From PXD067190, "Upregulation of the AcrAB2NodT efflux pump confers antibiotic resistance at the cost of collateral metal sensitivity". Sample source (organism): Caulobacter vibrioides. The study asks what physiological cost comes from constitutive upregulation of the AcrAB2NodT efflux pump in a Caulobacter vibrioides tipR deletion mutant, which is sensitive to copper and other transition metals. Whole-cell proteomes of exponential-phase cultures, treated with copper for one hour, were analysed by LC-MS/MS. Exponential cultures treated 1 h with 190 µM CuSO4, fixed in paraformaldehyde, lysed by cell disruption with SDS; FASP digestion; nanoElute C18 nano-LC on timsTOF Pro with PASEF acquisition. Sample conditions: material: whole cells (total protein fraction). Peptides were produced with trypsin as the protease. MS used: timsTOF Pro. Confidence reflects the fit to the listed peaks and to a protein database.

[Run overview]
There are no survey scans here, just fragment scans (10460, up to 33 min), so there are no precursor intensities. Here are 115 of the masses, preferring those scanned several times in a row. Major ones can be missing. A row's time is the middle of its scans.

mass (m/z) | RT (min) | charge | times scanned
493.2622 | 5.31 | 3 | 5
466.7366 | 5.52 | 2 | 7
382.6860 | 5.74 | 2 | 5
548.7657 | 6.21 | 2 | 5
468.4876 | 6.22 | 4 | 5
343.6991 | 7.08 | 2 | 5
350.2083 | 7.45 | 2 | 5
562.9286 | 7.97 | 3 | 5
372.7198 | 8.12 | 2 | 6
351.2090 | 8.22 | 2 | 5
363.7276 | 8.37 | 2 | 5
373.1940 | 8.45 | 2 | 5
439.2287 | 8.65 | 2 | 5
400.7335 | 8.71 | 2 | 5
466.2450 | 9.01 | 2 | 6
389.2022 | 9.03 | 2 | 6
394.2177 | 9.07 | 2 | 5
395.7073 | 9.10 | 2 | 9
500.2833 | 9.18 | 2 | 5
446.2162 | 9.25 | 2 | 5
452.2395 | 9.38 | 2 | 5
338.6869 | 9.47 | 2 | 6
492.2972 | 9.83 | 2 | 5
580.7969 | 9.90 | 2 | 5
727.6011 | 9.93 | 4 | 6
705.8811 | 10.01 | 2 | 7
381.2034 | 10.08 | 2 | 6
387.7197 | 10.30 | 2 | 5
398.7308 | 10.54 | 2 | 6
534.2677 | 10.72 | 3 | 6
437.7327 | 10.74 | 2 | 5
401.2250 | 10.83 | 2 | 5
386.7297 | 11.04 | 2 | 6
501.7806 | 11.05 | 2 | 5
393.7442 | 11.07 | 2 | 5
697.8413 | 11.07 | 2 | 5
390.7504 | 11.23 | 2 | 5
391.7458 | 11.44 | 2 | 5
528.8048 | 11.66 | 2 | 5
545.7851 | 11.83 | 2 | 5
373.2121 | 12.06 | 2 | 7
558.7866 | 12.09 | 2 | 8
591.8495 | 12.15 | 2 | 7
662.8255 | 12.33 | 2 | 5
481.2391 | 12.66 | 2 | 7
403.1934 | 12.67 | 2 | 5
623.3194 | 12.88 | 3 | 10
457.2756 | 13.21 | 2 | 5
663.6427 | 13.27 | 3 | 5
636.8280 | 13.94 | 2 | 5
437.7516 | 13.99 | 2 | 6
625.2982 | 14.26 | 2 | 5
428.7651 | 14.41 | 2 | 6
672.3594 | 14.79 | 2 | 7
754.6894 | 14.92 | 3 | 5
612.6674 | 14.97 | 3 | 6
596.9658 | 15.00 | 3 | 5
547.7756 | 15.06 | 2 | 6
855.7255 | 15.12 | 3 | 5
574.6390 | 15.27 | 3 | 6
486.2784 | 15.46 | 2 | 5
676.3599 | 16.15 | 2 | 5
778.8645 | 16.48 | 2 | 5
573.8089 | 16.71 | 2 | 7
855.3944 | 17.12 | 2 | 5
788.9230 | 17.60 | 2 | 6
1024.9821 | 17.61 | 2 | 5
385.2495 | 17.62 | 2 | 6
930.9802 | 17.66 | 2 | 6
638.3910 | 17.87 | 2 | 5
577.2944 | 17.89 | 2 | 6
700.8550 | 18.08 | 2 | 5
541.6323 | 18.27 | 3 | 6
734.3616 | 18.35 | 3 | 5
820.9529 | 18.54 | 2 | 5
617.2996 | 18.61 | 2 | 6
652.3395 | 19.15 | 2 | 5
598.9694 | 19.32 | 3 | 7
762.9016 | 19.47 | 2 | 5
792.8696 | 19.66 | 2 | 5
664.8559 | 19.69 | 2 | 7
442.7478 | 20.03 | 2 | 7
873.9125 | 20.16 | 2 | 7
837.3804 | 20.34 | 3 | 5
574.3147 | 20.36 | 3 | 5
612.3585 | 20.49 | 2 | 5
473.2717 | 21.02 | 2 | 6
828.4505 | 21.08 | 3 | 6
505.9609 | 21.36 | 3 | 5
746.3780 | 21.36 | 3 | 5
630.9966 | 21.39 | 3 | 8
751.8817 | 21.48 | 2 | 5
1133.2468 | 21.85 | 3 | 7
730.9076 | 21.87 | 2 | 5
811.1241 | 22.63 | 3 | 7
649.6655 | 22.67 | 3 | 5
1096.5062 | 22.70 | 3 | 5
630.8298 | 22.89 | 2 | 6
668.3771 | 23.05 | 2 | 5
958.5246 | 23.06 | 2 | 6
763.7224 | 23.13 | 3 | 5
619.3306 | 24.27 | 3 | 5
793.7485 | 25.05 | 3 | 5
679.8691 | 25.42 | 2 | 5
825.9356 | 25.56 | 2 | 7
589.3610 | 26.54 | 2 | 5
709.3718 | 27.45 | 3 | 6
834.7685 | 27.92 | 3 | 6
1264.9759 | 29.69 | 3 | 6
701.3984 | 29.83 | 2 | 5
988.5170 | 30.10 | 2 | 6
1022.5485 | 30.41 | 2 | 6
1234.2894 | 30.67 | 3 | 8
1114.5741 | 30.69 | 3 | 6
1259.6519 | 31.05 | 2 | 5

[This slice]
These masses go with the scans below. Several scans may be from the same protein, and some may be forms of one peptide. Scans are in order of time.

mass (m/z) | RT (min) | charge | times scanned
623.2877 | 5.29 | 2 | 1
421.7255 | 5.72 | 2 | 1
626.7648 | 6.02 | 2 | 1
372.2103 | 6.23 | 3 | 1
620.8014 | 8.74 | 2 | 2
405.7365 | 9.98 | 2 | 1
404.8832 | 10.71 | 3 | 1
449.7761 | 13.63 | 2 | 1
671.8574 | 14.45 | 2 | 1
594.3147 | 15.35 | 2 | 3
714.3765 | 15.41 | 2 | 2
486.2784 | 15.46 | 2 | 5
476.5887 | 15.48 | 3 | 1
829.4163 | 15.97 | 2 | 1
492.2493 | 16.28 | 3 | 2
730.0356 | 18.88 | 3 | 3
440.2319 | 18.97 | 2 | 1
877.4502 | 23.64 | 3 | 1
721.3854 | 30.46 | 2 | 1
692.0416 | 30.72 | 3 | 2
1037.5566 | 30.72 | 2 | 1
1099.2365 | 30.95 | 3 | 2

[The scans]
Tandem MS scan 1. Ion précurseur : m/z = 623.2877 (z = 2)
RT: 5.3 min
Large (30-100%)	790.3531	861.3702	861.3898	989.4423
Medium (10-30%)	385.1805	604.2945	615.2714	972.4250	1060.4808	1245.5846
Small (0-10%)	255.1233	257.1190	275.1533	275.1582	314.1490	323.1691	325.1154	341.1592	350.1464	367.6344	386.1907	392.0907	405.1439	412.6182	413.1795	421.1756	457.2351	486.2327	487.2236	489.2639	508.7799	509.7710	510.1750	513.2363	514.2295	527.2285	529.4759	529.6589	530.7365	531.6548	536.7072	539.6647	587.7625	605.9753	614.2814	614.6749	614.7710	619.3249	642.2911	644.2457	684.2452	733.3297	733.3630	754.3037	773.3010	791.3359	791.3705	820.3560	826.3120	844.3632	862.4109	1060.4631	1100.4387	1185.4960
Potential peptides:
1. ANAQAGEDEAAAK, probability 99%
From: Uncharacterized protein (CC_0088, Q9ABY2)
Assignments: 257.1190 = b3, 385.1805 = b4, 489.2639 = y5, 513.2363 = b6, 530.7365 = y11^2, 587.7625 = y12^2, 604.2945 = y6, 614.2814 = p-H2O^2, 614.7710 = p-NH3^2, 642.2911 = b7, 733.3297 = y7, 790.3531 = y8, 844.3632 = y9-NH3, 861.3898 = y9, 972.4250 = y10-NH3, 989.4423 = y10, 1060.4808 = y11

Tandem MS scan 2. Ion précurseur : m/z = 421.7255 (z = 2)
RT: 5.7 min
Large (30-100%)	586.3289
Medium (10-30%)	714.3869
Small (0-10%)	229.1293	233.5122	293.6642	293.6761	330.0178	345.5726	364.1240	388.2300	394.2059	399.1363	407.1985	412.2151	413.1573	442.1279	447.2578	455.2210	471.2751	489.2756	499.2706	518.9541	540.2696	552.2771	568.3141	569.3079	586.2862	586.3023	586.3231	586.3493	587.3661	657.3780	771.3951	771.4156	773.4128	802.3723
Potential peptides:
1. AGGAPTGGVR, probability 99%
From: Uncharacterized protein (CC_0088, Q9ABY2)
Assignments: 293.6642 = y6^2, 388.2300 = y4, 412.2151 = internal PTGGV, 455.2210 = b6, 471.2751 = y5-H2O, 489.2756 = y5, 568.3141 = y6-H2O, 569.3079 = y6-NH3, 586.3289 = y6, 657.3780 = y7, 714.3869 = y8, 771.4156 = y9

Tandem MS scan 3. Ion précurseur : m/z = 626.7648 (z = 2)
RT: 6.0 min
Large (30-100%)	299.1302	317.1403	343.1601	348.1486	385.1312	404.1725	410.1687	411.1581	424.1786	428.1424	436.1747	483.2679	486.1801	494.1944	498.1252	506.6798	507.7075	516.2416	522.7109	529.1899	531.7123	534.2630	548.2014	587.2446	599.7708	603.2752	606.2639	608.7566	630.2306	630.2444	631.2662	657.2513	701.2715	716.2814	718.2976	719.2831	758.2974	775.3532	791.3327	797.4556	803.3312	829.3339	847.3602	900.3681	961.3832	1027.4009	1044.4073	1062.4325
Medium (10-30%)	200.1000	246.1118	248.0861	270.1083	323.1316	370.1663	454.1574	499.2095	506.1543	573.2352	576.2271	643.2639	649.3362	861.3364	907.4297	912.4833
Potential peptides:
1. ASSAAQSDAGDTTA, probability 99%
From: Large ribosomal subunit protein bL25 (rplY, Q9AAV8)
Assignments: 246.1118 = b3, 299.1302 = b4-H2O, 317.1403 = b4, 370.1663 = b5-H2O, 499.2095 = b6-NH3, 516.2416 = b6, 603.2752 = b7, 701.2715 = b8-NH3, 718.2976 = b8, 719.2831 = y8-H2O, 829.3339 = b10-NH3, 961.3832 = b11, 1044.4073 = b12-H2O, 1062.4325 = b12

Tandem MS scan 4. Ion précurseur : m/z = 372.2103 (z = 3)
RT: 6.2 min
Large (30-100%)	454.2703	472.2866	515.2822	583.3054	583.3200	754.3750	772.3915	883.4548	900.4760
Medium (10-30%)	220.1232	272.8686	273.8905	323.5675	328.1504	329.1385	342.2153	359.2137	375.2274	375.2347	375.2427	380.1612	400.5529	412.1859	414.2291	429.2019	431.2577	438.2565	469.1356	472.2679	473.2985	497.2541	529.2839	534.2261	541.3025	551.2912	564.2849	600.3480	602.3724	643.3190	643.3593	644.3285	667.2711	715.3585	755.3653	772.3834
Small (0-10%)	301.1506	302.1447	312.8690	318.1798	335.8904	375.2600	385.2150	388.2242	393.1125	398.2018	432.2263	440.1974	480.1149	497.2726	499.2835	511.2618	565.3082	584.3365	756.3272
Potential peptides:
1. TLKGDQPTVR, probability 99%
From: Uncharacterized protein (CC_0088, Q9ABY2)
Assignments: 301.1506 = internal KGD, 375.2347 = y3, 454.2703 = y4-H2O, 472.2866 = y4, 497.2726 = b5-H2O, 515.2822 = b5, 583.3200 = y5-NH3, 600.3480 = y5, 754.3750 = y7-H2O, 755.3653 = y7-NH3, 772.3915 = y7, 883.4548 = y8-NH3, 900.4760 = y8

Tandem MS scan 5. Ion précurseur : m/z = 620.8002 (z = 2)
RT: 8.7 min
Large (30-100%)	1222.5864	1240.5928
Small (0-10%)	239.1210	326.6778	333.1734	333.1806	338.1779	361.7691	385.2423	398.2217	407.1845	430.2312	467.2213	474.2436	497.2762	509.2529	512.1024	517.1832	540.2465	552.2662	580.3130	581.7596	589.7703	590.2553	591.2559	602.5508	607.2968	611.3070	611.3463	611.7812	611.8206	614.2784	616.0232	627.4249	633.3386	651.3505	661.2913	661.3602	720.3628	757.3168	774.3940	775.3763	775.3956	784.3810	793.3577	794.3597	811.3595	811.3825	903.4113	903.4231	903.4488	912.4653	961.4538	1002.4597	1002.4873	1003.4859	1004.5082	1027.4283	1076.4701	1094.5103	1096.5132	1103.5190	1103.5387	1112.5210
Potential peptides:
1. HTVELAC(cam)PADK, probability 99%
From: Large ribosomal subunit protein bL25 (rplY, Q9AAV8)
Assignments: 333.1734 = y3, 338.1779 = b3, 430.2312 = y4, 467.2213 = b4, 552.2662 = y10^2, 580.3130 = b5, 590.2553 = y5, 633.3386 = b6-H2O, 651.3505 = b6, 661.2913 = y6, 774.3940 = y7, 793.3577 = b7-H2O, 811.3825 = b7, 903.4231 = y8, 961.4538 = b9-H2O, 1002.4873 = y9, 1076.4701 = b10-H2O, 1094.5103 = b10, 1103.5387 = y10, 1240.5928 = p

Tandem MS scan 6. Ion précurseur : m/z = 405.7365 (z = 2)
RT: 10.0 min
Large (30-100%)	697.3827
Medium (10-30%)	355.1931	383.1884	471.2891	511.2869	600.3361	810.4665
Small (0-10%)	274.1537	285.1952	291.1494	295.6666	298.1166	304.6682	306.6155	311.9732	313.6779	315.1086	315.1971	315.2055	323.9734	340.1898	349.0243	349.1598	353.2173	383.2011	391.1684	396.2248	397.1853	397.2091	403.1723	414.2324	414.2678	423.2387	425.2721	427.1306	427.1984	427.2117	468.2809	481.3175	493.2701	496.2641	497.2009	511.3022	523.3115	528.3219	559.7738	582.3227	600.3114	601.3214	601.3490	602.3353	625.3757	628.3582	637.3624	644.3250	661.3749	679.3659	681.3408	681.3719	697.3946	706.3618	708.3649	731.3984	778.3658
Potential peptides:
1. LPEGVKPA, probability 95%
From: Large ribosomal subunit protein bL25 (rplY, Q9AAV8)
Assignments: 285.1952 = internal GVK, 315.2055 = y3, 340.1898 = b3, 397.2091 = b4, 414.2324 = internal EGVK, 414.2678 = y4, 471.2891 = y5, 511.2869 = internal PEGVK, 582.3227 = y6-H2O, 600.3361 = y6, 679.3659 = y7-H2O, 697.3827 = y7

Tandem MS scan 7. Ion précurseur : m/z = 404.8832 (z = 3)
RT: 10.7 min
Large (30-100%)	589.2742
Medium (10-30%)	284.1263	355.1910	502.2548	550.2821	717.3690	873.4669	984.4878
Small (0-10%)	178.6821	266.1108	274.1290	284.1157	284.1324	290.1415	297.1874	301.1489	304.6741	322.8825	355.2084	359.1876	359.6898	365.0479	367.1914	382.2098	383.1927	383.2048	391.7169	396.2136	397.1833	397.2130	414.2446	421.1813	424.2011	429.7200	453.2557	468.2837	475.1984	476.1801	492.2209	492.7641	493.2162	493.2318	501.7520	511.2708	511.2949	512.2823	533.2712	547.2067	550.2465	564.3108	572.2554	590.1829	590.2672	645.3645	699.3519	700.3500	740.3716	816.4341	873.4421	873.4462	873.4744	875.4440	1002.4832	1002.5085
Compared with scan 6, this peptide measures about 402.17 Da heavier. Recurring here: scan 6's b4. Moved by the same mass: that scan's y3 to 717.3690 (y6 here), y4 to 816.4341 (y7 here), y5 to 873.4669 (y8 here), y6 to 1002.5085 (y9 here).
Potential peptides:
1. LPEGVKPAMDR, probability 99%
From: Large ribosomal subunit protein bL25 (rplY, Q9AAV8)
Assignments: 290.1415 = y2, 359.1876 = y6^2, 367.1914 = y10^3, 383.1927 = internal PEGV, 397.2130 = b4, 421.1813 = y3, 453.2557 = b9-H2O^2, 475.1984 = y4-NH3, 492.2209 = y4, 501.7520 = y9^2, 550.2821 = y10^2, 572.2554 = y5-NH3, 589.2742 = y5, 699.3519 = y6-H2O, 700.3500 = y6-NH3, 717.3690 = y6, 816.4341 = y7, 873.4669 = y8, 984.4878 = y9-H2O, 1002.5085 = y9

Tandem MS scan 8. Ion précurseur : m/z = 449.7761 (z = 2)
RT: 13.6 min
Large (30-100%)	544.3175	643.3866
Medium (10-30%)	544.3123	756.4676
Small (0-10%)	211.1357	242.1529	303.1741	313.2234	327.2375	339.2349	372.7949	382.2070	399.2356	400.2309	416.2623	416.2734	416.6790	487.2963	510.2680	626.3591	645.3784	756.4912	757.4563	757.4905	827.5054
Potential peptides:
1. AALVGAIQR, probability 99%
From: Uncharacterized protein (CC_0088, Q9ABY2)
Assignments: 303.1741 = y2, 399.2356 = y3-NH3, 416.2623 = y3, 487.2963 = y4, 544.3175 = y5, 626.3591 = y6-NH3, 643.3866 = y6, 756.4676 = y7, 827.5054 = y8

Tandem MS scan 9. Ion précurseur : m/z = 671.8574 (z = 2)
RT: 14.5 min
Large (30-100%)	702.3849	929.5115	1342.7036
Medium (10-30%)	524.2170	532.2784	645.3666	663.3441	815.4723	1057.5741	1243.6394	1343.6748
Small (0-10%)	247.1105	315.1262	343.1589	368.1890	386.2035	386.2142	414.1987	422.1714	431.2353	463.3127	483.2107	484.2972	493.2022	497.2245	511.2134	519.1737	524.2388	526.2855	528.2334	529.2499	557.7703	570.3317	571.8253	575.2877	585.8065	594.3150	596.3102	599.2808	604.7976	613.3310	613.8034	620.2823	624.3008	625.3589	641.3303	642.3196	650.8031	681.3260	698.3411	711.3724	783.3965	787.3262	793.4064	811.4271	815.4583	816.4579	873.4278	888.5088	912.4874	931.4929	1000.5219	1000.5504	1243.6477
Potential peptides:
1. VGEGANLGLTQAGR, probability 99%
From: Uncharacterized protein (CC_0088, Q9ABY2)
Assignments: 343.1589 = b4, 386.2035 = a5, 414.1987 = b5, 431.2353 = y4, 511.2134 = b6-NH3, 528.2334 = b6, 532.2784 = y5, 613.3310 = a7, 613.8034 = y13-NH3^2, 624.3008 = b7-NH3, 641.3303 = b7, 645.3666 = y6, 663.3441 = p-NH3^2, 681.3260 = b8-NH3, 698.3411 = b8, 702.3849 = y7, 793.4064 = b9-H2O, 811.4271 = b9, 815.4723 = y8, 912.4874 = b10, 929.5115 = y9, 1000.5504 = y10, 1057.5741 = y11, 1243.6394 = y13, 1342.7036 = p

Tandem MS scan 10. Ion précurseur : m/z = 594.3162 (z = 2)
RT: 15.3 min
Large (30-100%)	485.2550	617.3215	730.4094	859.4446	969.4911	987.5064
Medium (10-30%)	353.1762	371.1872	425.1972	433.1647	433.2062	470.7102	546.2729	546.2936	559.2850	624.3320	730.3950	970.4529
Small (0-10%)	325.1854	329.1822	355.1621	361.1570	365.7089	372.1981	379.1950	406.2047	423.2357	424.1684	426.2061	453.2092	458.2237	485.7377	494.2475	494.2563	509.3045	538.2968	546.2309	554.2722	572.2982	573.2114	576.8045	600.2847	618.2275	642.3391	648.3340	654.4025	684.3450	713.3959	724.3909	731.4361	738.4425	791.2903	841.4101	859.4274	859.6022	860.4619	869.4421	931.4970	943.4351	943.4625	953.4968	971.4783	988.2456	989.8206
Potential peptides:
1. TVQELALEER, probability 99%
From: Uncharacterized protein (CC_0088, Q9ABY2)
Assignments: 329.1822 = b3, 365.7089 = y6^2, 433.2062 = y3, 458.2237 = b4, 485.2550 = y8-H2O^2, 485.7377 = y8-NH3^2, 494.2563 = y8^2, 546.2936 = y4, 554.2722 = b5-NH3, 617.3215 = y5, 624.3320 = b6-H2O, 642.3391 = b6, 713.3959 = y6-NH3, 730.4094 = y6, 859.4446 = y7, 969.4911 = y8-H2O, 987.5064 = y8

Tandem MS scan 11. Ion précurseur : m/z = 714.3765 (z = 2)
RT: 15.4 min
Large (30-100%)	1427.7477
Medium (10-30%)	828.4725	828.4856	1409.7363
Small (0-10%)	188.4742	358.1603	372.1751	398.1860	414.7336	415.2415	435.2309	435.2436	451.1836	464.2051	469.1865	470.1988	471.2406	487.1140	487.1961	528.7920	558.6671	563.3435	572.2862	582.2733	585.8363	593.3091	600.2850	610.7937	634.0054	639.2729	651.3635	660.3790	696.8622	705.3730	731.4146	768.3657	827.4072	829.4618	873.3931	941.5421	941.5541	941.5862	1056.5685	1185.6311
Potential peptides:
1. ELEDLPAPKPYR, probability 99%
From: Uncharacterized protein (CC_0088, Q9ABY2)
Assignments: 358.1603 = internal LED, 372.1751 = b3, 414.7336 = y7^2, 435.2309 = y3, 469.1865 = b4-H2O, 471.2406 = internal LEDL, 487.1961 = b4, 528.7920 = y9^2, 572.2862 = a5, 582.2733 = b5-H2O, 593.3091 = y10^2, 600.2850 = b5, 660.3790 = y5, 705.3730 = p-H2O^2, 731.4146 = y6, 768.3657 = b7, 828.4725 = y7, 941.5541 = y8, 1056.5685 = y9, 1185.6311 = y10, 1427.7477 = p

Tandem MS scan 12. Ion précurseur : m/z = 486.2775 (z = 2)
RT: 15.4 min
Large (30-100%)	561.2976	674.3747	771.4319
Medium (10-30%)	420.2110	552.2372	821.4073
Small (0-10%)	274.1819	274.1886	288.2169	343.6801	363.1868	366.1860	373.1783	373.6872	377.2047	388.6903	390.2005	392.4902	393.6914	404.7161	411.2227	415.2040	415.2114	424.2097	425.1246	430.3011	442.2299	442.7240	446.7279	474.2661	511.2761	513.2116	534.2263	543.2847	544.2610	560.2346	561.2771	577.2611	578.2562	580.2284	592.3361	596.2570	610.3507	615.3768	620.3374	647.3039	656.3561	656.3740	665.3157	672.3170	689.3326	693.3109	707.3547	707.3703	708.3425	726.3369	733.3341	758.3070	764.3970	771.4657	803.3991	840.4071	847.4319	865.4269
Potential peptides:
1. SIPLSAEVR, probability 99%
From: Uncharacterized protein (CC_0088, Q9ABY2)
Assignments: 274.1886 = y2, 474.2661 = y4, 543.2847 = y5-H2O, 561.2976 = y5, 656.3740 = y6-H2O, 674.3747 = y6, 771.4319 = y7

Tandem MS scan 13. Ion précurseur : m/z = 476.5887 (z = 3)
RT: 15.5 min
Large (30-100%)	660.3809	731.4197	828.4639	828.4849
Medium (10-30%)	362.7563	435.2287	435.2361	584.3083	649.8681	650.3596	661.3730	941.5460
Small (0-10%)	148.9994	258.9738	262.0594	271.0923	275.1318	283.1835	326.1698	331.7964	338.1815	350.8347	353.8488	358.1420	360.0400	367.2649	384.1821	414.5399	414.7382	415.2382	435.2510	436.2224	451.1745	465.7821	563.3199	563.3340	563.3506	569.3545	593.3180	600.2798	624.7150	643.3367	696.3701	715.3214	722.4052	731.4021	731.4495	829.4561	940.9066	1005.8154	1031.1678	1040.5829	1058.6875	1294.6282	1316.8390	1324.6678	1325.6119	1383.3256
The same neutral mass as scan 11, in a different charge state and at about the same time. Recurring here: that scan's b5, y3, y5, y6, y7, y7^2, y8 and y10^2.
Potential peptides:
1. ELEDLPAPKPYR, probability 99%
From: Uncharacterized protein (CC_0088, Q9ABY2)
Assignments: 326.1698 = internal DLP, 338.1815 = y2, 414.7382 = y7^2, 435.2361 = y3, 563.3340 = y4, 584.3083 = y10-H2O^2, 593.3180 = y10^2, 600.2798 = b5, 649.8681 = y11^2, 660.3809 = y5, 731.4197 = y6, 828.4639 = y7, 941.5460 = y8

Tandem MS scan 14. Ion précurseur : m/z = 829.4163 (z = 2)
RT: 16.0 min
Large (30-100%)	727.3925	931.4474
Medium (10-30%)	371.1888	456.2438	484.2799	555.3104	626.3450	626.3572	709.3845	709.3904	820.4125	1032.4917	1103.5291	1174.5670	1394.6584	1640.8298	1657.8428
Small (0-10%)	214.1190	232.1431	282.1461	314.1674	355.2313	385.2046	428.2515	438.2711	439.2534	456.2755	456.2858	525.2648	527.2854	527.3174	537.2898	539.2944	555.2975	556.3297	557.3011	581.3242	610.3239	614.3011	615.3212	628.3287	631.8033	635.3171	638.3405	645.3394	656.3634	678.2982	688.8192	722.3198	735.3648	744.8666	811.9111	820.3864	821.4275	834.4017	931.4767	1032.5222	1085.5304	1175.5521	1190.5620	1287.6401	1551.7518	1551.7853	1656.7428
Potential peptides:
1. AVAELAATPGVTSEEGR, probability 99%
From: Uncharacterized protein (CC_0088, Q9ABY2)
Assignments: 232.1431 = y2, 314.1674 = internal AEL, 371.1888 = b4, 385.2046 = internal AELA, 484.2799 = b5, 527.3174 = a6, 555.3104 = b6, 626.3450 = b7, 635.3171 = y13-H2O^2, 678.2982 = y6, 709.3904 = b8-H2O, 727.3925 = b8, 735.3648 = y15-H2O^2, 820.4125 = p-H2O^2, 834.4017 = y8, 931.4474 = y9, 1032.4917 = y10, 1085.5304 = y11-H2O, 1103.5291 = y11, 1174.5670 = y12, 1287.6401 = y13, 1657.8428 = p

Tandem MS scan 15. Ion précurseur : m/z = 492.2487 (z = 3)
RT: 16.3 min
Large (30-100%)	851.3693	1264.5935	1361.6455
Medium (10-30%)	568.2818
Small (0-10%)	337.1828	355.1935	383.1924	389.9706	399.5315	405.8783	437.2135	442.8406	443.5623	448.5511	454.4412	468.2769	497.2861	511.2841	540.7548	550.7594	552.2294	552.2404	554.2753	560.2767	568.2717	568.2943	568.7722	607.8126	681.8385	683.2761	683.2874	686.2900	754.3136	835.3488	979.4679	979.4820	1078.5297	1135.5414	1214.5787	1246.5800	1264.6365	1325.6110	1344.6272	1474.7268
Compared with scan 7, this peptide measures about 262.10 Da heavier. Shifted by that mass: scan 7's y2 to 552.2404 (y4 here), y3 to 683.2874 (y5 here), y4 to 754.3136 (y6 here), y5 to 851.3693 (y7 here), y6 to 979.4679 (y8 here).
Potential peptides:
1. LPEGVKPAMDRDF, probability 99%
From: Large ribosomal subunit protein bL25 (rplY, Q9AAV8)
Assignments: 383.1924 = internal PEGV, 437.2135 = y3, 511.2841 = internal PEGVK, 552.2404 = y4, 568.2818 = y10^2, 683.2874 = y5, 686.2900 = internal PAMDRD, 754.3136 = y6, 851.3693 = y7, 979.4679 = y8, 1078.5297 = y9, 1135.5414 = y10, 1246.5800 = y11-H2O, 1264.5935 = y11, 1344.6272 = y12-NH3, 1361.6455 = y12, 1474.7268 = p

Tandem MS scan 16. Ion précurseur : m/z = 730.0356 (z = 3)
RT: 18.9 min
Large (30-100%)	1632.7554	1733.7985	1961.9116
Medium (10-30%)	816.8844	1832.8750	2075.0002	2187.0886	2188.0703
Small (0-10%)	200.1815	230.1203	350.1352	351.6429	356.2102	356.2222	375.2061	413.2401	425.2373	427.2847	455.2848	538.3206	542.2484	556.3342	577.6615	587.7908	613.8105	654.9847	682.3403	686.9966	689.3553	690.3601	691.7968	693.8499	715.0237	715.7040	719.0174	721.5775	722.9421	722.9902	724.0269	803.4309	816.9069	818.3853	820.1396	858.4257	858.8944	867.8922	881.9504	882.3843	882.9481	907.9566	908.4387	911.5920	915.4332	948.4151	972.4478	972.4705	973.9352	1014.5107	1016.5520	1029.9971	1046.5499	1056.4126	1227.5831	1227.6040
Potential peptides:
1. IIEVTPGDHPDPDLSQVEAR, probability 99%
From: Uncharacterized protein (CC_0088, Q9ABY2)
Assignments: 356.2222 = b3, 455.2848 = b4, 538.3206 = b5-H2O, 556.3342 = b5, 587.7908 = b11^2, 613.8105 = y11^2, 682.3403 = y12^2, 689.3553 = y6, 724.0269 = p-H2O^3, 816.8844 = y15^2, 858.8944 = y16-NH3^2, 908.4387 = y17-NH3^2, 972.4478 = y18-H2O^2, 1014.5107 = y9, 1632.7554 = y15, 1733.7985 = y16, 1832.8750 = y17, 1961.9116 = y18, 2075.0002 = y19

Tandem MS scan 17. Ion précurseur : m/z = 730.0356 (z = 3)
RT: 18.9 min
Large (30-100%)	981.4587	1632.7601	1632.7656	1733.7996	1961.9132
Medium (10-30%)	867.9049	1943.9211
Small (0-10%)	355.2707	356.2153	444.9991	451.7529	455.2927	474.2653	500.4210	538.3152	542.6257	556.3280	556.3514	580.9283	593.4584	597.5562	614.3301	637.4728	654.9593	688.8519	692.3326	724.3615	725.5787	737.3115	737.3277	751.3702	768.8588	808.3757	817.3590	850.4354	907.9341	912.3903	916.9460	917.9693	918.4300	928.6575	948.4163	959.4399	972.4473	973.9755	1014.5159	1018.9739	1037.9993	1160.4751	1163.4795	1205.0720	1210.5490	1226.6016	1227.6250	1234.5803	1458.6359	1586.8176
The same precursor as scan 16 and at about the same time. Recurring here: scan 16's b3, b5, y9, y15, y16 and y18.
Potential peptides:
1. IIEVTPGDHPDPDLSQVEAR, probability 90%
From: Uncharacterized protein (CC_0088, Q9ABY2)
Assignments: 356.2153 = b3, 474.2653 = y4, 538.3152 = b5-H2O, 556.3280 = b5, 692.3326 = y19^3, 724.3615 = p-NH3^3, 808.3757 = y15-NH3^2, 907.9341 = y17-H2O^2, 916.9460 = y17^2, 972.4473 = y18-H2O^2, 981.4587 = y18^2, 1014.5159 = y9, 1037.9993 = y19^2, 1226.6016 = y11, 1632.7601 = y15, 1733.7996 = y16, 1943.9211 = y18-H2O, 1961.9132 = y18

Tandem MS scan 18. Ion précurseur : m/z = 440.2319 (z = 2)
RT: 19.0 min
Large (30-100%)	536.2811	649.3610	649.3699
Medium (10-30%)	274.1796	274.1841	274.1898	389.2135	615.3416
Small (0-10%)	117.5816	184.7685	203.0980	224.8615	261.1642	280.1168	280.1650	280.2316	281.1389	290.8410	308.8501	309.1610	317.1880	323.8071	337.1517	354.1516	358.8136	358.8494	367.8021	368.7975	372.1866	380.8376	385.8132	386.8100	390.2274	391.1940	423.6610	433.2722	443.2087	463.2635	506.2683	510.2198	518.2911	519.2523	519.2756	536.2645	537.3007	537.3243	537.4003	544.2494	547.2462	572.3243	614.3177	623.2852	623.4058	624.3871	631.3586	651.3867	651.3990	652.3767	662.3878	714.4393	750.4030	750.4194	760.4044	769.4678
Potential peptides:
1. ETLFDVR, probability 99%
From: Uncharacterized protein (CC_0088, Q9ABY2)
Assignments: 274.1898 = y2, 372.1866 = y3-NH3, 389.2135 = y3, 519.2523 = y4-NH3, 536.2811 = y4, 631.3586 = y5-H2O, 649.3699 = y5, 750.4194 = y6

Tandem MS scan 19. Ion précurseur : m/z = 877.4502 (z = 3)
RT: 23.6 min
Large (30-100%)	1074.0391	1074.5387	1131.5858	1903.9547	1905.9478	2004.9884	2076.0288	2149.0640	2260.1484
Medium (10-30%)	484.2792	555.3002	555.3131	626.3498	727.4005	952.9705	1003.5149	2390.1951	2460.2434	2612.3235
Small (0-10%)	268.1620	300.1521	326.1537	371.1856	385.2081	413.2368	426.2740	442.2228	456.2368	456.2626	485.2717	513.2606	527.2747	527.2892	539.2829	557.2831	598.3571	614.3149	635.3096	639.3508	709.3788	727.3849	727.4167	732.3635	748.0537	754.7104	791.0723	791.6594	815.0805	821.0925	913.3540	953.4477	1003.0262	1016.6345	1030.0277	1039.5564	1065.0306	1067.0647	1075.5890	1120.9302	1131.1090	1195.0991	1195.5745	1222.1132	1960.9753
Against scan 14, this peptide measures about 972.51 Da heavier. Recurring here: scan 14's b4, b5, b6, b7 and b8. Shifted by that mass: that scan's y9 to 1903.9547 (y17 here), y10 to 2004.9884 (y18 here), y11 to 2076.0288 (y19 here), y13 to 2260.1484 (y21 here).
Potential peptides:
1. AVAELAATPGVTSEEGRQEDLAFLR, probability 90%
From: Uncharacterized protein (CC_0088, Q9ABY2)
Assignments: 371.1856 = b4, 385.2081 = internal AELA, 413.2368 = internal VAEL, 484.2792 = b5, 555.3131 = b6, 598.3571 = a7, 626.3498 = b7, 709.3788 = b8-H2O, 727.4005 = b8, 1065.0306 = y20-H2O^2, 1074.0391 = y20^2, 1074.5387 = y20^2 M+1, 1195.0991 = y22^2, 1222.1132 = y23-NH3^2, 1903.9547 = y17, 2004.9884 = y18, 2076.0288 = y19, 2260.1484 = y21, 2460.2434 = y23

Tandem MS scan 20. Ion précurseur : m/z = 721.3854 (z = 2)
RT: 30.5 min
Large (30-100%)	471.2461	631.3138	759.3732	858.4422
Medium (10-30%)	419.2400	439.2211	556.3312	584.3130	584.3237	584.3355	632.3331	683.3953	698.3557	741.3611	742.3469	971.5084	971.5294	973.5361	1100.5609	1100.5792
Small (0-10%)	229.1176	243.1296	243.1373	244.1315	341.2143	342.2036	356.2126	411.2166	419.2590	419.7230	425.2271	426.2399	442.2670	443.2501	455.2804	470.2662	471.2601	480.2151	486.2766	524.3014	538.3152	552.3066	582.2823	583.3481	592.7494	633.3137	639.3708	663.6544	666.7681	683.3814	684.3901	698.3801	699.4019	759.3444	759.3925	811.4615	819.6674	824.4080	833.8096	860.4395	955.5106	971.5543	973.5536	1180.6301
Potential peptides:
1. DLLEIVQPDRPF, probability 99%
From: Uncharacterized protein (CC_0088, Q9ABY2)
Assignments: 229.1176 = b2, 342.2036 = b3, 419.2400 = y3, 443.2501 = a4, 471.2461 = b4, 486.2766 = y8^2, 556.3312 = a5, 584.3237 = b5, 631.3138 = y5, 683.3953 = b6, 741.3611 = y6-H2O, 742.3469 = y6-NH3, 759.3732 = y6, 811.4615 = b7, 858.4422 = y7, 971.5294 = y8, 1100.5792 = y9

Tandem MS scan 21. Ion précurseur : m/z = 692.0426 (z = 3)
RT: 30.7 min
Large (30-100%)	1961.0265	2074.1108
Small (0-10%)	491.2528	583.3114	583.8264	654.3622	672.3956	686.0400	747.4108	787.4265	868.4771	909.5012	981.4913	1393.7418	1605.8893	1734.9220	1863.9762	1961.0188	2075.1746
Potential peptides:
1. IPEELVIDLAGHDIGDVIR, probability 99%
From: Large ribosomal subunit protein bL25 (rplY, Q9AAV8)
Assignments: 491.2528 = y9^2, 583.3114 = y11^2, 672.3956 = y6, 686.0400 = p-H2O^3, 787.4265 = y7, 909.5012 = b8, 1393.7418 = y13, 1605.8893 = y15, 1734.9220 = y16, 1863.9762 = y17, 1961.0265 = y18, 2074.1108 = p

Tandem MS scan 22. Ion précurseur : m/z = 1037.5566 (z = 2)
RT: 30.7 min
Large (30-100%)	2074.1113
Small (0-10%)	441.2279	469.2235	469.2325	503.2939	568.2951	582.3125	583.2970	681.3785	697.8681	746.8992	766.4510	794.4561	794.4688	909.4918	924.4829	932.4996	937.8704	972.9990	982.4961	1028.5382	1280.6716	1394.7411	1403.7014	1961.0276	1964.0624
Potential peptides:
1. IPEELVIDLAGHDIGDVIR, probability 90%
From: Large ribosomal subunit protein bL25 (rplY, Q9AAV8)
Assignments: 469.2325 = b4, 568.2951 = internal PEELV, 582.3125 = b5, 681.3785 = b6, 746.8992 = y14^2, 794.4561 = y15-H2O^2, 794.4688 = b7, 909.4918 = b8, 924.4829 = y8, 932.4996 = y17^2, 1028.5382 = p-H2O^2, 1280.6716 = y12, 1961.0276 = y18, 2074.1113 = p

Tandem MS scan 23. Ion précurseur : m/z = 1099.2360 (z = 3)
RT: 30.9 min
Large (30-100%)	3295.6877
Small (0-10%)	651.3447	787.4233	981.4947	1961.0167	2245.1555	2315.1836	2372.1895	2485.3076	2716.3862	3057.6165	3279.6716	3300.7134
Relative to scan 5, this peptide measures about 2055.10 Da heavier. Shared peaks include that scan's b6. Shifted by that mass: that scan's y4 to 2485.3076 (y23 here), y6 to 2716.3862 (y25 here), y9 to 3057.6165 (y28 here).
Potential peptides:
1. HTVELAC(cam)PADKIPEELVIDLAGHDIGDVIR, probability 90%
From: Large ribosomal subunit protein bL25 (rplY, Q9AAV8)
Assignments: 651.3447 = b6, 787.4233 = y7, 981.4947 = y9, 1961.0167 = y18, 2315.1836 = b21, 2372.1895 = b22, 2485.3076 = y23, 2716.3862 = y25, 3057.6165 = y28, 3295.6877 = p

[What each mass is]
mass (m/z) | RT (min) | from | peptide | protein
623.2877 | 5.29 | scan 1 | ANAQAGEDEAAAK | Uncharacterized protein (Q9ABY2)
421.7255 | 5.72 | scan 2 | AGGAPTGGVR | Uncharacterized protein (Q9ABY2)
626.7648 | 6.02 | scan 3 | ASSAAQSDAGDTTA | rplY
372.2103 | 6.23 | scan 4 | TLKGDQPTVR | Uncharacterized protein (Q9ABY2)
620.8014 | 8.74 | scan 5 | HTVELAC(cam)PADK | rplY
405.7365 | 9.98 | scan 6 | LPEGVKPA | rplY
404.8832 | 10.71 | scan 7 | LPEGVKPAMDR | rplY
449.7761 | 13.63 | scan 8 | AALVGAIQR | Uncharacterized protein (Q9ABY2)
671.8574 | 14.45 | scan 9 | VGEGANLGLTQAGR | Uncharacterized protein (Q9ABY2)
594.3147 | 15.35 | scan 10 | TVQELALEER | Uncharacterized protein (Q9ABY2)
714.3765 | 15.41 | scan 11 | ELEDLPAPKPYR | Uncharacterized protein (Q9ABY2)
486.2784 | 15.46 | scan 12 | SIPLSAEVR | Uncharacterized protein (Q9ABY2)
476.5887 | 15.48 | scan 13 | ELEDLPAPKPYR | Uncharacterized protein (Q9ABY2)
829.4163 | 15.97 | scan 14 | AVAELAATPGVTSEEGR | Uncharacterized protein (Q9ABY2)
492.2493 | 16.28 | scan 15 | LPEGVKPAMDRDF | rplY
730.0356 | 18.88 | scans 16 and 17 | IIEVTPGDHPDPDLSQVEAR | Uncharacterized protein (Q9ABY2)
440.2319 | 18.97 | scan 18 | ETLFDVR | Uncharacterized protein (Q9ABY2)
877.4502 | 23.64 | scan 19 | AVAELAATPGVTSEEGRQEDLAFLR | Uncharacterized protein (Q9ABY2)
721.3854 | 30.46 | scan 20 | DLLEIVQPDRPF | Uncharacterized protein (Q9ABY2)
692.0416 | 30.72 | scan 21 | IPEELVIDLAGHDIGDVIR | rplY
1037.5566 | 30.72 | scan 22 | IPEELVIDLAGHDIGDVIR | rplY
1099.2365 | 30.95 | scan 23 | HTVELAC(cam)PADKIPEELVIDLAGHDIGDVIR | rplY

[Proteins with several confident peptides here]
- Scans 1, 2, 4, 8, 9, 10, 11, 12, 13, 14, 16, 17, 18, 19 and 20: 13 peptides of Uncharacterized protein (CC_0088, Q9ABY2). These scans cover residues 23-32, 68-77, 89-100, 155-161, 177-201, 450-469, 487-496, 737-745, 769-780, 1049-1057, 1123-1136 and 1545-1557 of its 1607 residues.
- Scans 3, 5, 6, 7, 15, 21, 22 and 23: 7 peptides of Large ribosomal subunit protein bL25 (rplY, Q9AAV8). These scans cover residues 130-159, 165-177 and 184-197 of its 197 residues.